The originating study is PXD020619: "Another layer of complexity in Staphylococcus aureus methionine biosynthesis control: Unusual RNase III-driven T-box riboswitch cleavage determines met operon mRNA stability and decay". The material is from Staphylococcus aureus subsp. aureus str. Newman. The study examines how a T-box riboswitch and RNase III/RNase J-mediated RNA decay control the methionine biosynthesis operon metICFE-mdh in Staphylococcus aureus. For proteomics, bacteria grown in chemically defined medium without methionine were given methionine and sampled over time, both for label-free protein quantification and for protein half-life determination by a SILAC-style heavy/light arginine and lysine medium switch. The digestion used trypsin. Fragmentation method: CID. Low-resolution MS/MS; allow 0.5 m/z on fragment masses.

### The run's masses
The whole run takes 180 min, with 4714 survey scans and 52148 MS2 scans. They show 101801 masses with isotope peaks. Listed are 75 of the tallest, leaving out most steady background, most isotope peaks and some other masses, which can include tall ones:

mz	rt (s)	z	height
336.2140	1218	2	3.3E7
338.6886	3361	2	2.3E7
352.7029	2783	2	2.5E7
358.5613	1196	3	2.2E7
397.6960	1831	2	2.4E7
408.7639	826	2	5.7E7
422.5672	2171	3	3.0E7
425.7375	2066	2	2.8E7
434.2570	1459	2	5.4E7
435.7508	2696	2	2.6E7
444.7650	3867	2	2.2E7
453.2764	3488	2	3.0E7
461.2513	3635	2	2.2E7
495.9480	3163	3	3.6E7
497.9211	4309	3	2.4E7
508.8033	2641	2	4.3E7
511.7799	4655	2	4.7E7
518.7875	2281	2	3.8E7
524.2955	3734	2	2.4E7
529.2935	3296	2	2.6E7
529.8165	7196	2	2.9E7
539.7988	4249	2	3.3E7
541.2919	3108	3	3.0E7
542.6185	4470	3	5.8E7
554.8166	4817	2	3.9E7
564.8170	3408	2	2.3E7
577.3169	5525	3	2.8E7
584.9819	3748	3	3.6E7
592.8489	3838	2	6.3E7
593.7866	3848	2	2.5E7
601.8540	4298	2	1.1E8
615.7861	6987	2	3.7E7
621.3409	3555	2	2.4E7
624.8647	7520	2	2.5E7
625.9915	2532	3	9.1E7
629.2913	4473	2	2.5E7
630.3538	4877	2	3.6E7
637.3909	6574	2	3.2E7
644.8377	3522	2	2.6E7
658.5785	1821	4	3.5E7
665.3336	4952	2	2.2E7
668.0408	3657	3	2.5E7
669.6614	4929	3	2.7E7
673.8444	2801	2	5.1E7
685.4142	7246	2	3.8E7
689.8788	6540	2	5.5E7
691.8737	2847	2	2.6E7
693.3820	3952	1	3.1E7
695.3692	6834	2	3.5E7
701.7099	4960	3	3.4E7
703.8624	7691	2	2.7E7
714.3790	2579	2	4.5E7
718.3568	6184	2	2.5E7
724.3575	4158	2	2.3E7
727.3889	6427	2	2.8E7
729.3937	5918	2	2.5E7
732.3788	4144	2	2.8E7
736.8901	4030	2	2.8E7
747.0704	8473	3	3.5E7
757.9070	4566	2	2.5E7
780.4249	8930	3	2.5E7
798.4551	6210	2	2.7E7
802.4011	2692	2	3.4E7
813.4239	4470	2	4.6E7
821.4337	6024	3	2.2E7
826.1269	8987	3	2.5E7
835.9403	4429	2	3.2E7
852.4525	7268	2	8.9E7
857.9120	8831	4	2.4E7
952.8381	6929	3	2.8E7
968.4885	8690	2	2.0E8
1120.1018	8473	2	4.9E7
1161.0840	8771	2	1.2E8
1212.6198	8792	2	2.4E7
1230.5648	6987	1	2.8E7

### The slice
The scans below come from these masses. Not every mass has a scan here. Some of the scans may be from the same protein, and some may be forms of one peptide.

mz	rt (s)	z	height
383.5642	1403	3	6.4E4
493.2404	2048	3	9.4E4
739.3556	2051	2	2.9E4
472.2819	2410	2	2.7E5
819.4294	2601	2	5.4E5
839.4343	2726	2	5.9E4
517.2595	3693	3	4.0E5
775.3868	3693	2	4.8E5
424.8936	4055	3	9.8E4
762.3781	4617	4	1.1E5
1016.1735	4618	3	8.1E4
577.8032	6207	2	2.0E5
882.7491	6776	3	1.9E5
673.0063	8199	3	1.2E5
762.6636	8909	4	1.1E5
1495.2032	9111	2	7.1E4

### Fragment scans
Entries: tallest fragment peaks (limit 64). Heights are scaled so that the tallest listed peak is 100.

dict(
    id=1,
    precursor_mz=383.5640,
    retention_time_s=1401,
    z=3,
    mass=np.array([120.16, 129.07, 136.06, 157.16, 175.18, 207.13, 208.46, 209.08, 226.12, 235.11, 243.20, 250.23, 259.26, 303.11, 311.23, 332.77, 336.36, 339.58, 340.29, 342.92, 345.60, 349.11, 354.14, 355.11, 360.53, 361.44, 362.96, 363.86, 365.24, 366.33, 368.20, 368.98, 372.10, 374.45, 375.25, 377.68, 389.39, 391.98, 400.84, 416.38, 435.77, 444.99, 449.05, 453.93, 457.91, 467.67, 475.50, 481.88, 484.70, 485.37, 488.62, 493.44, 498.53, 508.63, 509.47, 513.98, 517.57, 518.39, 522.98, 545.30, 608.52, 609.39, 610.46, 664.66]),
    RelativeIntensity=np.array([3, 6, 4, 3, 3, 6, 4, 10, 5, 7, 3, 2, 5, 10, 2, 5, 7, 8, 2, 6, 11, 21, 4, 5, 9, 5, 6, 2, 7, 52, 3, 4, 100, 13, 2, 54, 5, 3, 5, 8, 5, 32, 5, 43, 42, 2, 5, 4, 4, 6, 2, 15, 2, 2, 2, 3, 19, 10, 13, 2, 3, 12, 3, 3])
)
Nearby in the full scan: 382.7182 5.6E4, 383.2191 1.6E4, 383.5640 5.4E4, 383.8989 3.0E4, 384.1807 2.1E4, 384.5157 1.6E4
Fragment ions:
ion	m/z
imm. F	120.16
y1	175.18
y3²⁺	209.08
y2 or y7³⁺	303.11
y8³⁺	345.60
b3	372.10
precursor-H2O³⁺	377.68
y3	416.38
y7-H2O²⁺	444.99
y7²⁺	453.93
b4	485.37
y4	517.57
Peptide: NKELFTIKR, firm

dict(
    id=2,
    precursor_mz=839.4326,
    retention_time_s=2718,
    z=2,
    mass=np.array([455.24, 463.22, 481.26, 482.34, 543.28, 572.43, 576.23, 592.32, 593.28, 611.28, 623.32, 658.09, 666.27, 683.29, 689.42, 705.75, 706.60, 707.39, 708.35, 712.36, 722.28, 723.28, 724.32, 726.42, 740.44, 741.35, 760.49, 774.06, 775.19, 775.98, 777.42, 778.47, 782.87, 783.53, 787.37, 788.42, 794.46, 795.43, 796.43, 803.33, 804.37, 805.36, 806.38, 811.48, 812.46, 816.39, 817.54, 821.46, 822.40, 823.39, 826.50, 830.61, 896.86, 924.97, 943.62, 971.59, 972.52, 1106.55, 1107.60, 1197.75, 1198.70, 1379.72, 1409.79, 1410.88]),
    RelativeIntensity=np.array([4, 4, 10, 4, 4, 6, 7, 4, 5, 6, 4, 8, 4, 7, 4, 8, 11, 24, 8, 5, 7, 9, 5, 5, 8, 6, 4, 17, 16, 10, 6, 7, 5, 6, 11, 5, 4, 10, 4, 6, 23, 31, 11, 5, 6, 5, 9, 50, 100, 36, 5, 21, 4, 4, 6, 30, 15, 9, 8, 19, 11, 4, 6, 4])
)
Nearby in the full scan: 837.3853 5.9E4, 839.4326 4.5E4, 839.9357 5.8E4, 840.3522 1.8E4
Fragment ions:
ion	m/z
b5-H2O	455.24
y4	481.26
y4 iso1	482.34
b6	572.43
y5-H2O	592.32
y5-NH3	593.28
y6-H2O	689.42
y6	707.39
y6 iso1	708.35
b14²⁺	774.06
b8-NH3	817.54
y7-H2O	826.50
precursor-H2O²⁺	830.61
b9	971.59
b9 iso1	972.52
y9	1106.55
b11	1197.75
b11 iso1	1198.70
y12	1379.72
b13	1409.79
b13 iso1	1410.88
Peptide: KGISSVYVHPEPDHL, firm

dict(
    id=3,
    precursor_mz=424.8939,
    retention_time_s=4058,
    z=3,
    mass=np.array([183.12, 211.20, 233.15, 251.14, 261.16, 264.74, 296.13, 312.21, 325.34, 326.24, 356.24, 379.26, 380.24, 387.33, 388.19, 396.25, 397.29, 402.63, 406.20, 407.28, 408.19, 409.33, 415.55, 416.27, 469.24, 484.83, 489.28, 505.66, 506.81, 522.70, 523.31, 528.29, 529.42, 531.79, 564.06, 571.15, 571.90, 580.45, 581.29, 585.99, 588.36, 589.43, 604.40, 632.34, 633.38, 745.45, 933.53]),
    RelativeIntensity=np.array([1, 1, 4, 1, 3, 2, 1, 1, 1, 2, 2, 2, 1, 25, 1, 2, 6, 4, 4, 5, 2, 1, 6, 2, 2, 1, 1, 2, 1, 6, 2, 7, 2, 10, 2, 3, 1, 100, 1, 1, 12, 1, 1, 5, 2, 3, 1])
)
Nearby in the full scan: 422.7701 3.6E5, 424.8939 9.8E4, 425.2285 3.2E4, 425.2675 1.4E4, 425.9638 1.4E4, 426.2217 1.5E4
Fragment ions:
ion	m/z
y9³⁺	387.33
y3	397.29
y6²⁺	402.63
y8-H2O²⁺	522.70
y4	528.29
y4 iso1	529.42
y8²⁺	531.79
y9²⁺	580.45
b5	632.34
b5 iso1	633.38
b6	745.45
Peptide: LPEEYLMLHK, firm

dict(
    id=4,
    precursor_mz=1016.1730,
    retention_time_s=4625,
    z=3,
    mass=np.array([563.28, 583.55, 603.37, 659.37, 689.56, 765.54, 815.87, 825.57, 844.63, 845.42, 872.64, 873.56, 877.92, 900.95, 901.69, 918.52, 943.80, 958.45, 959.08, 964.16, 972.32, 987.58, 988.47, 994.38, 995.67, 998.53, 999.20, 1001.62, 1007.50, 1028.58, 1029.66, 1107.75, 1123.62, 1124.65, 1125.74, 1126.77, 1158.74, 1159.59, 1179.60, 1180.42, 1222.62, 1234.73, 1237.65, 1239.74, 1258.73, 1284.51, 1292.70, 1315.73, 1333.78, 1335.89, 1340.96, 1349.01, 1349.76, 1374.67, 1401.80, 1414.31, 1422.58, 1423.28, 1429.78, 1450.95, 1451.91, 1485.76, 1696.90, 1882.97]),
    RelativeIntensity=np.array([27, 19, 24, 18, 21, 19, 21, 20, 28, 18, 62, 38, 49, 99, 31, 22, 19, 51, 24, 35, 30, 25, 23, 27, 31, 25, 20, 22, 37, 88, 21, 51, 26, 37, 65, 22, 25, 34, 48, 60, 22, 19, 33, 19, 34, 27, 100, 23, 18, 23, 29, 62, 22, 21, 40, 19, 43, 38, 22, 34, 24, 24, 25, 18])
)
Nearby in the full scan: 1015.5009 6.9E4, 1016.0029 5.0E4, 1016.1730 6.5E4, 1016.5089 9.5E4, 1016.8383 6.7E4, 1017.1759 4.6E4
Fragment ions:
ion	m/z
y10²⁺	583.55
y6	689.56
y15²⁺	825.57
y23³⁺	877.92
y9	1028.58
y9 iso1	1029.66
b21²⁺	1179.60
y11	1222.62
y22²⁺ or b11	1234.73
b24²⁺	1349.01
b25²⁺	1422.58
y25²⁺	1423.28
b26²⁺	1450.95
b15	1696.90
y17-NH3	1882.97
Peptide: NSVDYVRPSESYISVQGHPQNPQIFGK, good

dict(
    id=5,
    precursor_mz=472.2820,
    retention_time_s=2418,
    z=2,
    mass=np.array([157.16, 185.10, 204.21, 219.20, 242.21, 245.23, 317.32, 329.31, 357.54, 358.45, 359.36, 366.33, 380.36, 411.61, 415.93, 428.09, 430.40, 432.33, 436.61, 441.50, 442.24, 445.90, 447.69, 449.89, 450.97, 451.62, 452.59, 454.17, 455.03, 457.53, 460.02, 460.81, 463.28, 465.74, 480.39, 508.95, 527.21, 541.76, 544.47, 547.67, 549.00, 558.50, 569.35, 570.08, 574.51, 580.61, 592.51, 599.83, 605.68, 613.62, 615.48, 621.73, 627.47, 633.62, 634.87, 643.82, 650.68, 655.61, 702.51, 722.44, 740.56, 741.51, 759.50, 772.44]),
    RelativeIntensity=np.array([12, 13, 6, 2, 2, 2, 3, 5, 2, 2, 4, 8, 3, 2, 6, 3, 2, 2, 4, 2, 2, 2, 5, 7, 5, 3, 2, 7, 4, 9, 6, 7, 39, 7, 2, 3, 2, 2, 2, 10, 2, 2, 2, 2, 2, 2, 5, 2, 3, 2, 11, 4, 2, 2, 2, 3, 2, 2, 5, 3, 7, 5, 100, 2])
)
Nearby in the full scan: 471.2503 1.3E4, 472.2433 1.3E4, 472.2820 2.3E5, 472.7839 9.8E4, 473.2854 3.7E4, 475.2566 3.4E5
Fragment ions:
ion	m/z
a2	157.16
b2	185.10
y2	204.21
y3	317.32
b4	329.31
y4	430.40
precursor-H2O²⁺	463.28
y5	558.50
y6	615.48
b7	627.47
y7	702.51
b8-H2O	722.44
b8	740.56
y8	759.50
Peptide: AIGSGQLLGK, firm

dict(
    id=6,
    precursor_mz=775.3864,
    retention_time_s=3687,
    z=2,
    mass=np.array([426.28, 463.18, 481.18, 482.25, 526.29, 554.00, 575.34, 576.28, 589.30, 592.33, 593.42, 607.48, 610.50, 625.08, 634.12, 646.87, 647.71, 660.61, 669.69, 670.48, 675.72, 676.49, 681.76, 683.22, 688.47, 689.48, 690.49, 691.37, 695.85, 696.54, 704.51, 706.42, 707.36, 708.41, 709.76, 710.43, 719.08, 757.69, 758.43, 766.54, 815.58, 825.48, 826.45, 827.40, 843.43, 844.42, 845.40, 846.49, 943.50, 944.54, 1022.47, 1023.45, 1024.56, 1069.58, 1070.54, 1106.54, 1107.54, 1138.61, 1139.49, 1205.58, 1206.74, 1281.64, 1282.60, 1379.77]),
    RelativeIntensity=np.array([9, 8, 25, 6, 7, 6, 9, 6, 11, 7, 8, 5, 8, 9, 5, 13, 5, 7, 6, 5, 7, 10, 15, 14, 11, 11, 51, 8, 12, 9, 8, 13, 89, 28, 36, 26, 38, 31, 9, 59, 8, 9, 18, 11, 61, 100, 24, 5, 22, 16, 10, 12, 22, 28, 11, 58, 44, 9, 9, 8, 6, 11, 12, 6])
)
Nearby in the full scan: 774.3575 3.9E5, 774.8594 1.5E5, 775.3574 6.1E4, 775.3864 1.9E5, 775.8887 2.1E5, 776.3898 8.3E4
Against scan 2, the neutral mass is about 128.09 Da lighter. Recurring here: that scan's y4, y6, y9 and y12. Moved by the same mass, divided by the ion's charge: that scan's b9 to 843.43 (b8 here), b11 to 1069.58 (b10 here), b13 to 1281.64 (b12 here), b14²⁺ to 709.76 (b13²⁺ here).
Fragment ions:
ion	m/z
b5-H2O	426.28
y4-H2O or y8-H2O²⁺	463.18
y4	481.18
y4 iso1	482.25
y9²⁺	554.00
b6-H2O	589.30
y5-H2O	592.33
b6	607.48
y5	610.50
y11²⁺	646.87
b7-H2O	688.47
y12²⁺	690.49
b7	706.42
y6	707.36
y6 iso1	708.41
b13²⁺	709.76
precursor-H2O²⁺	766.54
b8-H2O	825.48
y7-H2O	826.45
y7-H2O iso1	827.40
b8	843.43
y7	844.42
y7 iso1	845.40
y8	943.50
y8 iso1	944.54
b10	1069.58
b10 iso1	1070.54
y9	1106.54
y9 iso1	1107.54
a11	1138.61
y10	1205.58
y10 iso1	1206.74
b12	1281.64
y12	1379.77
Peptide: GISSVYVHPEPDHL, firm

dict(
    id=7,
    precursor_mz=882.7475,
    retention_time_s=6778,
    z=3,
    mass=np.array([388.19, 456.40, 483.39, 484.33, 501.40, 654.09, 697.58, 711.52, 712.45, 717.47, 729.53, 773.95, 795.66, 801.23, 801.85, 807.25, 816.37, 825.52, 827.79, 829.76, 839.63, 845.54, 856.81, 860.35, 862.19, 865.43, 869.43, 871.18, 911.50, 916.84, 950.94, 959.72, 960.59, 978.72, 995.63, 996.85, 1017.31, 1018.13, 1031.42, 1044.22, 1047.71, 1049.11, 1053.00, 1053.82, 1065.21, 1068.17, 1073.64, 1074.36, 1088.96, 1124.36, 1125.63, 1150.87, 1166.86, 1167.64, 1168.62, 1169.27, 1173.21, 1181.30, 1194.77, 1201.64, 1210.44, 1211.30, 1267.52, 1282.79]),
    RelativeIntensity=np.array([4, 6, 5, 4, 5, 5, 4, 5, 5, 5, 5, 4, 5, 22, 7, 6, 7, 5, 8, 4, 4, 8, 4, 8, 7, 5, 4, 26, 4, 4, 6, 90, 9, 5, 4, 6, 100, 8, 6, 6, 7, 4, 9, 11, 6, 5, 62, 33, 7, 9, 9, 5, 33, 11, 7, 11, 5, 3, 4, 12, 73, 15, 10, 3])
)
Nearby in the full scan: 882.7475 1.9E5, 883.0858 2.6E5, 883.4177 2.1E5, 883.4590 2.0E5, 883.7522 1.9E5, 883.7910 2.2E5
Fragment ions:
ion	m/z
b4	501.40
y12²⁺	654.09
y13²⁺	697.58
b6	729.53
y21-H2O³⁺	801.23
y17²⁺	959.72
y18²⁺	1017.31
y9	1047.71
y19²⁺	1073.64
y20²⁺	1166.86
y21²⁺	1210.44
y22²⁺	1267.52
Peptide: INSWLDPYTYSSGDGYHLTESLK, firm

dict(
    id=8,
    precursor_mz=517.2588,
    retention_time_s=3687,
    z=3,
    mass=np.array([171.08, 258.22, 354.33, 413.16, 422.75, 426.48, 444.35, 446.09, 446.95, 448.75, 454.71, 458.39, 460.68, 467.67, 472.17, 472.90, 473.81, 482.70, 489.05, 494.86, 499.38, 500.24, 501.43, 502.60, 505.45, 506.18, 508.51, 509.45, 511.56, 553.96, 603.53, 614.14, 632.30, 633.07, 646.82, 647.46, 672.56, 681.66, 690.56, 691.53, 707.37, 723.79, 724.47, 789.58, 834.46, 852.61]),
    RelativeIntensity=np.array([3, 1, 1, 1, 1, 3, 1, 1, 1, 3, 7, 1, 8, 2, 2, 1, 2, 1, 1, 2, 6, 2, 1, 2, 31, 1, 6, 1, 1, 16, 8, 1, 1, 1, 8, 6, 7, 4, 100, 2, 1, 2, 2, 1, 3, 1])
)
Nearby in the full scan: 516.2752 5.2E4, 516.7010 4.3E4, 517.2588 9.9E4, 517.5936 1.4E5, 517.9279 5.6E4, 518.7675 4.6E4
Same neutral mass as scan 6, in a different charge state and at about the same time. Shared peaks include that scan's y9²⁺, y11²⁺ and y12²⁺.
Fragment ions:
ion	m/z
b2	171.08
y12³⁺	460.68
y8²⁺	472.17
y9²⁺	553.96
y10²⁺	603.53
y11²⁺	646.82
y12²⁺	690.56
Peptide: GISSVYVHPEPDHL, firm

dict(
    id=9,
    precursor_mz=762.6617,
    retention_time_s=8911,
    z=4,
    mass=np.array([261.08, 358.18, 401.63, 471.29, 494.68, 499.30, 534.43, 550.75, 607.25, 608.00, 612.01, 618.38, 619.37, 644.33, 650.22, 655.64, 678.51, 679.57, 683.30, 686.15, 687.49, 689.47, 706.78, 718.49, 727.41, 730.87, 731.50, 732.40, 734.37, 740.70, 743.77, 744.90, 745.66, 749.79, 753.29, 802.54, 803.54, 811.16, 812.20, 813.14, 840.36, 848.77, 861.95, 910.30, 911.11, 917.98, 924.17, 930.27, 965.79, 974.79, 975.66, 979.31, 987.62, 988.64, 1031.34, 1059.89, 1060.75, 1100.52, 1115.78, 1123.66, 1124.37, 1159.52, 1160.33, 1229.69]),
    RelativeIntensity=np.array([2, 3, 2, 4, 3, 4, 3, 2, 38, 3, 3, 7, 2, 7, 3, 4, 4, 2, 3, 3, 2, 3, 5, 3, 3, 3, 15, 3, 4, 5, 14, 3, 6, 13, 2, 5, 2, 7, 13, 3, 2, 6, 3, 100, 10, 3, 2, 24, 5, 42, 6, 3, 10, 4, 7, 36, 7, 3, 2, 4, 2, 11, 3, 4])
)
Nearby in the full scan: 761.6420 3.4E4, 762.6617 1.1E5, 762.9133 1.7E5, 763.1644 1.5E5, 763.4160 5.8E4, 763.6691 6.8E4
Fragment ions:
ion	m/z
y16³⁺	607.25
b5	618.38
b5 iso1	619.37
y6	678.51
b6	731.50
b6 iso1	732.40
y20-H2O³⁺ or y20-NH3³⁺	743.77
y20³⁺	749.79
b7	802.54
b7 iso1	803.54
y14²⁺	812.20
y16²⁺	910.30
y25³⁺	930.27
y17²⁺	974.79
b9	987.62
b9 iso1	988.64
y18²⁺	1031.34
y19²⁺	1059.89
y20²⁺	1123.66
y21²⁺	1159.52
b11	1229.69
Peptide: IFDELIAQGIEPVVTLSHFEMPLHLAK, firm

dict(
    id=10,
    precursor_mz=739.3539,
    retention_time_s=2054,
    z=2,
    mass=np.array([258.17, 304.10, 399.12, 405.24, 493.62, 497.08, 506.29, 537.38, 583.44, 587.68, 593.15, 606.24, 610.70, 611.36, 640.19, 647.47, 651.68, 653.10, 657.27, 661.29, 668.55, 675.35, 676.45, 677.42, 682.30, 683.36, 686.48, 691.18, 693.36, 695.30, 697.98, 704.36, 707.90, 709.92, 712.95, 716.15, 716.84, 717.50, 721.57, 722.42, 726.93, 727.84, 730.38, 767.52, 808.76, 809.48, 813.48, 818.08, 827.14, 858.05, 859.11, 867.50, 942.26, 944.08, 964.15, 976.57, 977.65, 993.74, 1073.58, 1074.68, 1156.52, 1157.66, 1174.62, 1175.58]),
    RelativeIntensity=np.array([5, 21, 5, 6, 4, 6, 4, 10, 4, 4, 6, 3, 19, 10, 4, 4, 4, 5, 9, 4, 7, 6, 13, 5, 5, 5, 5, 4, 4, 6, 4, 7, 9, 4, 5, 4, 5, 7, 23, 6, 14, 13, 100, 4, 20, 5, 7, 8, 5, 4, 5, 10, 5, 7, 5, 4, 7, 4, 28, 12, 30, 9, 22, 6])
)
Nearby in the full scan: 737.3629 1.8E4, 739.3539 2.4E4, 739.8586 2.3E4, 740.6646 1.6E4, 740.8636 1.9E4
Fragment ions:
ion	m/z
b2	258.17
y2	304.10
b3	405.24
y4	506.29
y9²⁺	537.38
y10²⁺	610.70
b5-H2O	647.47
y6	676.45
y6 iso1	677.42
precursor-H2O²⁺	730.38
y7	813.48
y8	976.57
y9	1073.58
y9 iso1	1074.68
b10-H2O	1156.52
b10-H2O iso1	1157.66
b10	1174.62
b10 iso1	1175.58
Peptide: EKFPYHGLSDER, firm

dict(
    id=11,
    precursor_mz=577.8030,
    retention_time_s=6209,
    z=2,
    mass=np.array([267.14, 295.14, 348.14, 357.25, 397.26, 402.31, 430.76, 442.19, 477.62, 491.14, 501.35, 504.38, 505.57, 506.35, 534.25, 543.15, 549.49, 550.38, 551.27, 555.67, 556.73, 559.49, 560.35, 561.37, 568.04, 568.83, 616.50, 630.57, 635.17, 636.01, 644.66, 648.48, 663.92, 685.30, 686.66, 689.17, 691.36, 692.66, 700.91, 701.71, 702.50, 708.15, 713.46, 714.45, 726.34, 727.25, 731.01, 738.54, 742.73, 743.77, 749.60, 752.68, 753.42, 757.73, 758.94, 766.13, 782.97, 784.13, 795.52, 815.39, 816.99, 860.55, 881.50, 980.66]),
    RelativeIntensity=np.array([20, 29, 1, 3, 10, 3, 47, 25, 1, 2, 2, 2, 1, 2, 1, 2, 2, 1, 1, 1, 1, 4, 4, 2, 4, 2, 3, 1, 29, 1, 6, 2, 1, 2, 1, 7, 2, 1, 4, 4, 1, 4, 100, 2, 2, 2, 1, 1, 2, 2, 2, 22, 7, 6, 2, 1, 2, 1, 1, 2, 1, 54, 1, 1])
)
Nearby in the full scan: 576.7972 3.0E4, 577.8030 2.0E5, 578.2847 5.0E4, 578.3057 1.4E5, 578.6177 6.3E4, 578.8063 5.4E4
Fragment ions:
ion	m/z
a2	267.14
b2	295.14
y6²⁺	357.25
y3	402.31
y7²⁺	430.76
b3	442.19
y5	616.50
y6	713.46
y6 iso1	714.45
b6	753.42
y7	860.55
Peptide: FFFPDVQVR, firm

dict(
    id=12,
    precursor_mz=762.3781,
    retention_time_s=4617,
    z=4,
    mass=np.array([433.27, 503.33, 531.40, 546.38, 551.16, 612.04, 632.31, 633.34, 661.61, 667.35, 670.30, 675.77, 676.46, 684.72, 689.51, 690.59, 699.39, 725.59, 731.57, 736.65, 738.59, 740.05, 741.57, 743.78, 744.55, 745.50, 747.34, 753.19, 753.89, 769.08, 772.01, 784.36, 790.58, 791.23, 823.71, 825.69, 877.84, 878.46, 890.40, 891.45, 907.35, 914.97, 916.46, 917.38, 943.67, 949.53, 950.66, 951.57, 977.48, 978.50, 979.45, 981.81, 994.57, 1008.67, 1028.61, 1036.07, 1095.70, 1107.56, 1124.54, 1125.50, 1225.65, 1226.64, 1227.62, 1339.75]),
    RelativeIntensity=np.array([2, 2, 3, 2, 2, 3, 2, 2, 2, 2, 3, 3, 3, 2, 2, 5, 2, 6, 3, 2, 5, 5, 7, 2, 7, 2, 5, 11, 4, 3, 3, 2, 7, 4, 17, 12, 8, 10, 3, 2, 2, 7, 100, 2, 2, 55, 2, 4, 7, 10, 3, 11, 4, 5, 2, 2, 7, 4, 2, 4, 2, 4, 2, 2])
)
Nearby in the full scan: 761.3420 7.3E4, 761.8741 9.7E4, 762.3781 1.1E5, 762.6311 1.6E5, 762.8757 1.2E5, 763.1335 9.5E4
Fragment ions:
ion	m/z
y13²⁺	725.59
y14²⁺	769.08
y22³⁺	823.71
y15²⁺	825.69
y24³⁺	916.46
y25³⁺	949.53
y26³⁺	978.50
y9	1028.61
Peptide: NSVDYVRPSESYISVQGHPQNPQIFGK, firm

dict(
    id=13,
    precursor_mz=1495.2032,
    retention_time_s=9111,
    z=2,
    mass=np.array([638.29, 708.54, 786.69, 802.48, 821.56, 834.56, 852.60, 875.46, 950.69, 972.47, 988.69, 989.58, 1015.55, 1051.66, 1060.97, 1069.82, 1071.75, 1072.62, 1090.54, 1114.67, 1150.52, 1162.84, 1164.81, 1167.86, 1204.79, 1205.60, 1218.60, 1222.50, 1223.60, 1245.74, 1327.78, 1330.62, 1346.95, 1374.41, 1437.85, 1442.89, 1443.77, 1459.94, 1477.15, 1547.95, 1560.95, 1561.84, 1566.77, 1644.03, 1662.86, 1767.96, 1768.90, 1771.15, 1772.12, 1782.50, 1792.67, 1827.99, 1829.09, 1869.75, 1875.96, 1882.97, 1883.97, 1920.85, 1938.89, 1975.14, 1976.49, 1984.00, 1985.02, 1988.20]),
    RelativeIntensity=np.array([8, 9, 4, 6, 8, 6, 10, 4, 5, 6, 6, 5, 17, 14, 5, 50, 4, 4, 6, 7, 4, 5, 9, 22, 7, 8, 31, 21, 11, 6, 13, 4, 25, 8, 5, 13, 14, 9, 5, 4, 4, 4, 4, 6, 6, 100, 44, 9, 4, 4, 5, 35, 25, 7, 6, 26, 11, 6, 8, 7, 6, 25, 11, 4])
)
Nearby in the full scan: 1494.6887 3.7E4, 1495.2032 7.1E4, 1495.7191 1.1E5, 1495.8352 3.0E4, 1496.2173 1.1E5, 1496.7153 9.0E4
Fragment ions:
ion	m/z
y6	708.54
b7-H2O	802.48
y7	821.56
y8	950.69
y9	1051.66
b10-NH3	1090.54
y10	1164.81
b11-NH3	1205.60
b11	1222.50
b11 iso1	1223.60
y11	1327.78
y23²⁺	1330.62
y12	1442.89
y12 iso1	1443.77
b15	1662.86
y15	1767.96
y15 iso1	1768.90
y16	1882.97
y16 iso1	1883.97
b17-H2O	1920.85
b17	1938.89
y17	1984.00
y17 iso1	1985.02
Peptide: NNTLETFDATDPEVDYITEIGDYLLK, good

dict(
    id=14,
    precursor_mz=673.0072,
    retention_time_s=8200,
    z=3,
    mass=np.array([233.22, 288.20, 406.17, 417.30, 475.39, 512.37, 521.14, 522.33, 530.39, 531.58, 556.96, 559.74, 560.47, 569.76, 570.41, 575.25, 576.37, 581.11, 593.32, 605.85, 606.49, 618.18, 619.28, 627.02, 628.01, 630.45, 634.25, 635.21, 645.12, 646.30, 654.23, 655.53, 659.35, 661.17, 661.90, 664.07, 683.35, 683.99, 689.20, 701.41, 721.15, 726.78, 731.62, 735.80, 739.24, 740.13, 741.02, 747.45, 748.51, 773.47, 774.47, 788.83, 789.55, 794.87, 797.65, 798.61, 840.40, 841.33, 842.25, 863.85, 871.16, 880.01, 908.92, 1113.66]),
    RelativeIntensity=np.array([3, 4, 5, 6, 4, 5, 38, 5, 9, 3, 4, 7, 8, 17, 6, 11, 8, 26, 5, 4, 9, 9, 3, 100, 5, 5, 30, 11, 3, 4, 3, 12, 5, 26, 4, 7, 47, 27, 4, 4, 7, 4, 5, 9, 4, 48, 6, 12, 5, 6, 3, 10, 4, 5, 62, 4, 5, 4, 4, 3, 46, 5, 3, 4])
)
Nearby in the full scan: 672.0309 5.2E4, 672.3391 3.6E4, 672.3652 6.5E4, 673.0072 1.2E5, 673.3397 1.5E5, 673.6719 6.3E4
Fragment ions:
ion	m/z
y2	288.20
b3-H2O	406.17
y3	417.30
b4-H2O	521.14
b4-H2O iso1	522.33
y4	530.39
y4 iso1	531.58
y9²⁺	569.76
y14³⁺	581.11
y10-H2O²⁺ or y10-NH3²⁺	618.18
y10²⁺	627.02
b5-H2O	634.25
b5-H2O iso1	635.21
y5	659.35
y11²⁺	683.35
b12-NH3²⁺ or b12-H2O²⁺	735.80
y12²⁺	740.13
b6-H2O	747.45
b6-H2O iso1	748.51
y6	773.47
y6 iso1	774.47
y13-H2O²⁺ or y13-NH3²⁺	788.83
y13²⁺	797.65
y14²⁺	871.16
Peptide: EFFDLLNDHLNEIEIR, firm

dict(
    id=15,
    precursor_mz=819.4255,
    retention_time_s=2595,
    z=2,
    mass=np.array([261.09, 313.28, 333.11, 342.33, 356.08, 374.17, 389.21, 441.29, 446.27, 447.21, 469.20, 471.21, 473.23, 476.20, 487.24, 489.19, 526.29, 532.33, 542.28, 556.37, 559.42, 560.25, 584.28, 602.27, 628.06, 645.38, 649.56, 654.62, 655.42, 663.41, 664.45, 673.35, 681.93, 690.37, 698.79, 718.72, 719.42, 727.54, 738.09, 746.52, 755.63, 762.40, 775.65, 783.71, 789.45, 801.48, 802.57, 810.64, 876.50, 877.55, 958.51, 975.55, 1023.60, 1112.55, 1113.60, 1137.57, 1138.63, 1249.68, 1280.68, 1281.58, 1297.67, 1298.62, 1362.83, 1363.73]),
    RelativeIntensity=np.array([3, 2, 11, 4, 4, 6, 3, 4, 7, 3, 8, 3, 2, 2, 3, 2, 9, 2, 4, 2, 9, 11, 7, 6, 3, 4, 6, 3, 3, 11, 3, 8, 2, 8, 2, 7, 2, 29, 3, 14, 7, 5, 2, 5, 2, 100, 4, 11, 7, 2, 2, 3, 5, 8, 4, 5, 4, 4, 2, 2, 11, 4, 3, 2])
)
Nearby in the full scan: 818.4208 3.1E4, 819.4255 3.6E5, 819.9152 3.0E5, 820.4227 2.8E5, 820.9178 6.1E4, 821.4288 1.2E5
Fragment ions: none made
Peptide: unassigned

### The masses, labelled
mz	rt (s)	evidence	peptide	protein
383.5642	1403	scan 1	NKELFTIKR	Uncharacterized protein (A0A0H3K660)
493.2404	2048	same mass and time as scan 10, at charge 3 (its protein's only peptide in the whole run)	EKFPYHGLSDER	Phage protein (A0A6G4IQV2) (rests on one peptide)
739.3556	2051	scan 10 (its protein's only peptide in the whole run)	EKFPYHGLSDER	Phage protein (A0A6G4IQV2) (rests on one peptide)
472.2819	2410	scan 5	AIGSGQLLGK	Cell division protein (A0A0H3K9L0)
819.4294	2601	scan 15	unassigned	-
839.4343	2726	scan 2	KGISSVYVHPEPDHL	Cation efflux family protein (A0A0H3KEV2)
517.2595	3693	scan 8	GISSVYVHPEPDHL	Cation efflux family protein (A0A0H3KEV2)
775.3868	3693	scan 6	GISSVYVHPEPDHL	Cation efflux family protein (A0A0H3KEV2)
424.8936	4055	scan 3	LPEEYLMLHK	Uncharacterized protein (A0A0H3K660)
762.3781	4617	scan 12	NSVDYVRPSESYISVQGHPQNPQIFGK	Uncharacterized protein (A0A0H3K660)
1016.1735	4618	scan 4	NSVDYVRPSESYISVQGHPQNPQIFGK	Uncharacterized protein (A0A0H3K660)
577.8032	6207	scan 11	FFFPDVQVR	bglA
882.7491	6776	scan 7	INSWLDPYTYSSGDGYHLTESLK	Cell division protein (A0A0H3K9L0)
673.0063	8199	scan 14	EFFDLLNDHLNEIEIR	Uncharacterized protein (A0A0H3K660)
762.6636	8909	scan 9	IFDELIAQGIEPVVTLSHFEMPLHLAK	bglA
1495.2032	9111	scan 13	NNTLETFDATDPEVDYITEIGDYLLK	Uncharacterized protein (A0A0H3K660)

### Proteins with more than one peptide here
- Scans 1, 3, 4, 12, 13 and 14: 5 peptides of Uncharacterized protein (NWMN_0024, A0A0H3K660). These scans cover residues 161-187, 294-319, 373-388, 414-423 and 450-458 of its 581 residues.
- Scans 2, 6 and 8: 2 peptides of Cation efflux family protein (NWMN_2316, A0A0H3KEV2). These scans cover residues 274-288 of its 288 residues.
- Scans 5 and 7: 2 peptides of Cell division protein (NWMN_1988, A0A0H3K9L0). These scans cover residues 239-271 of its 400 residues.
- Scans 9 and 11: 2 peptides of 6-phospho-beta-glucosidase (bglA, A0A0H3KAA4). These scans cover residues 113-139 and 264-272 of its 478 residues.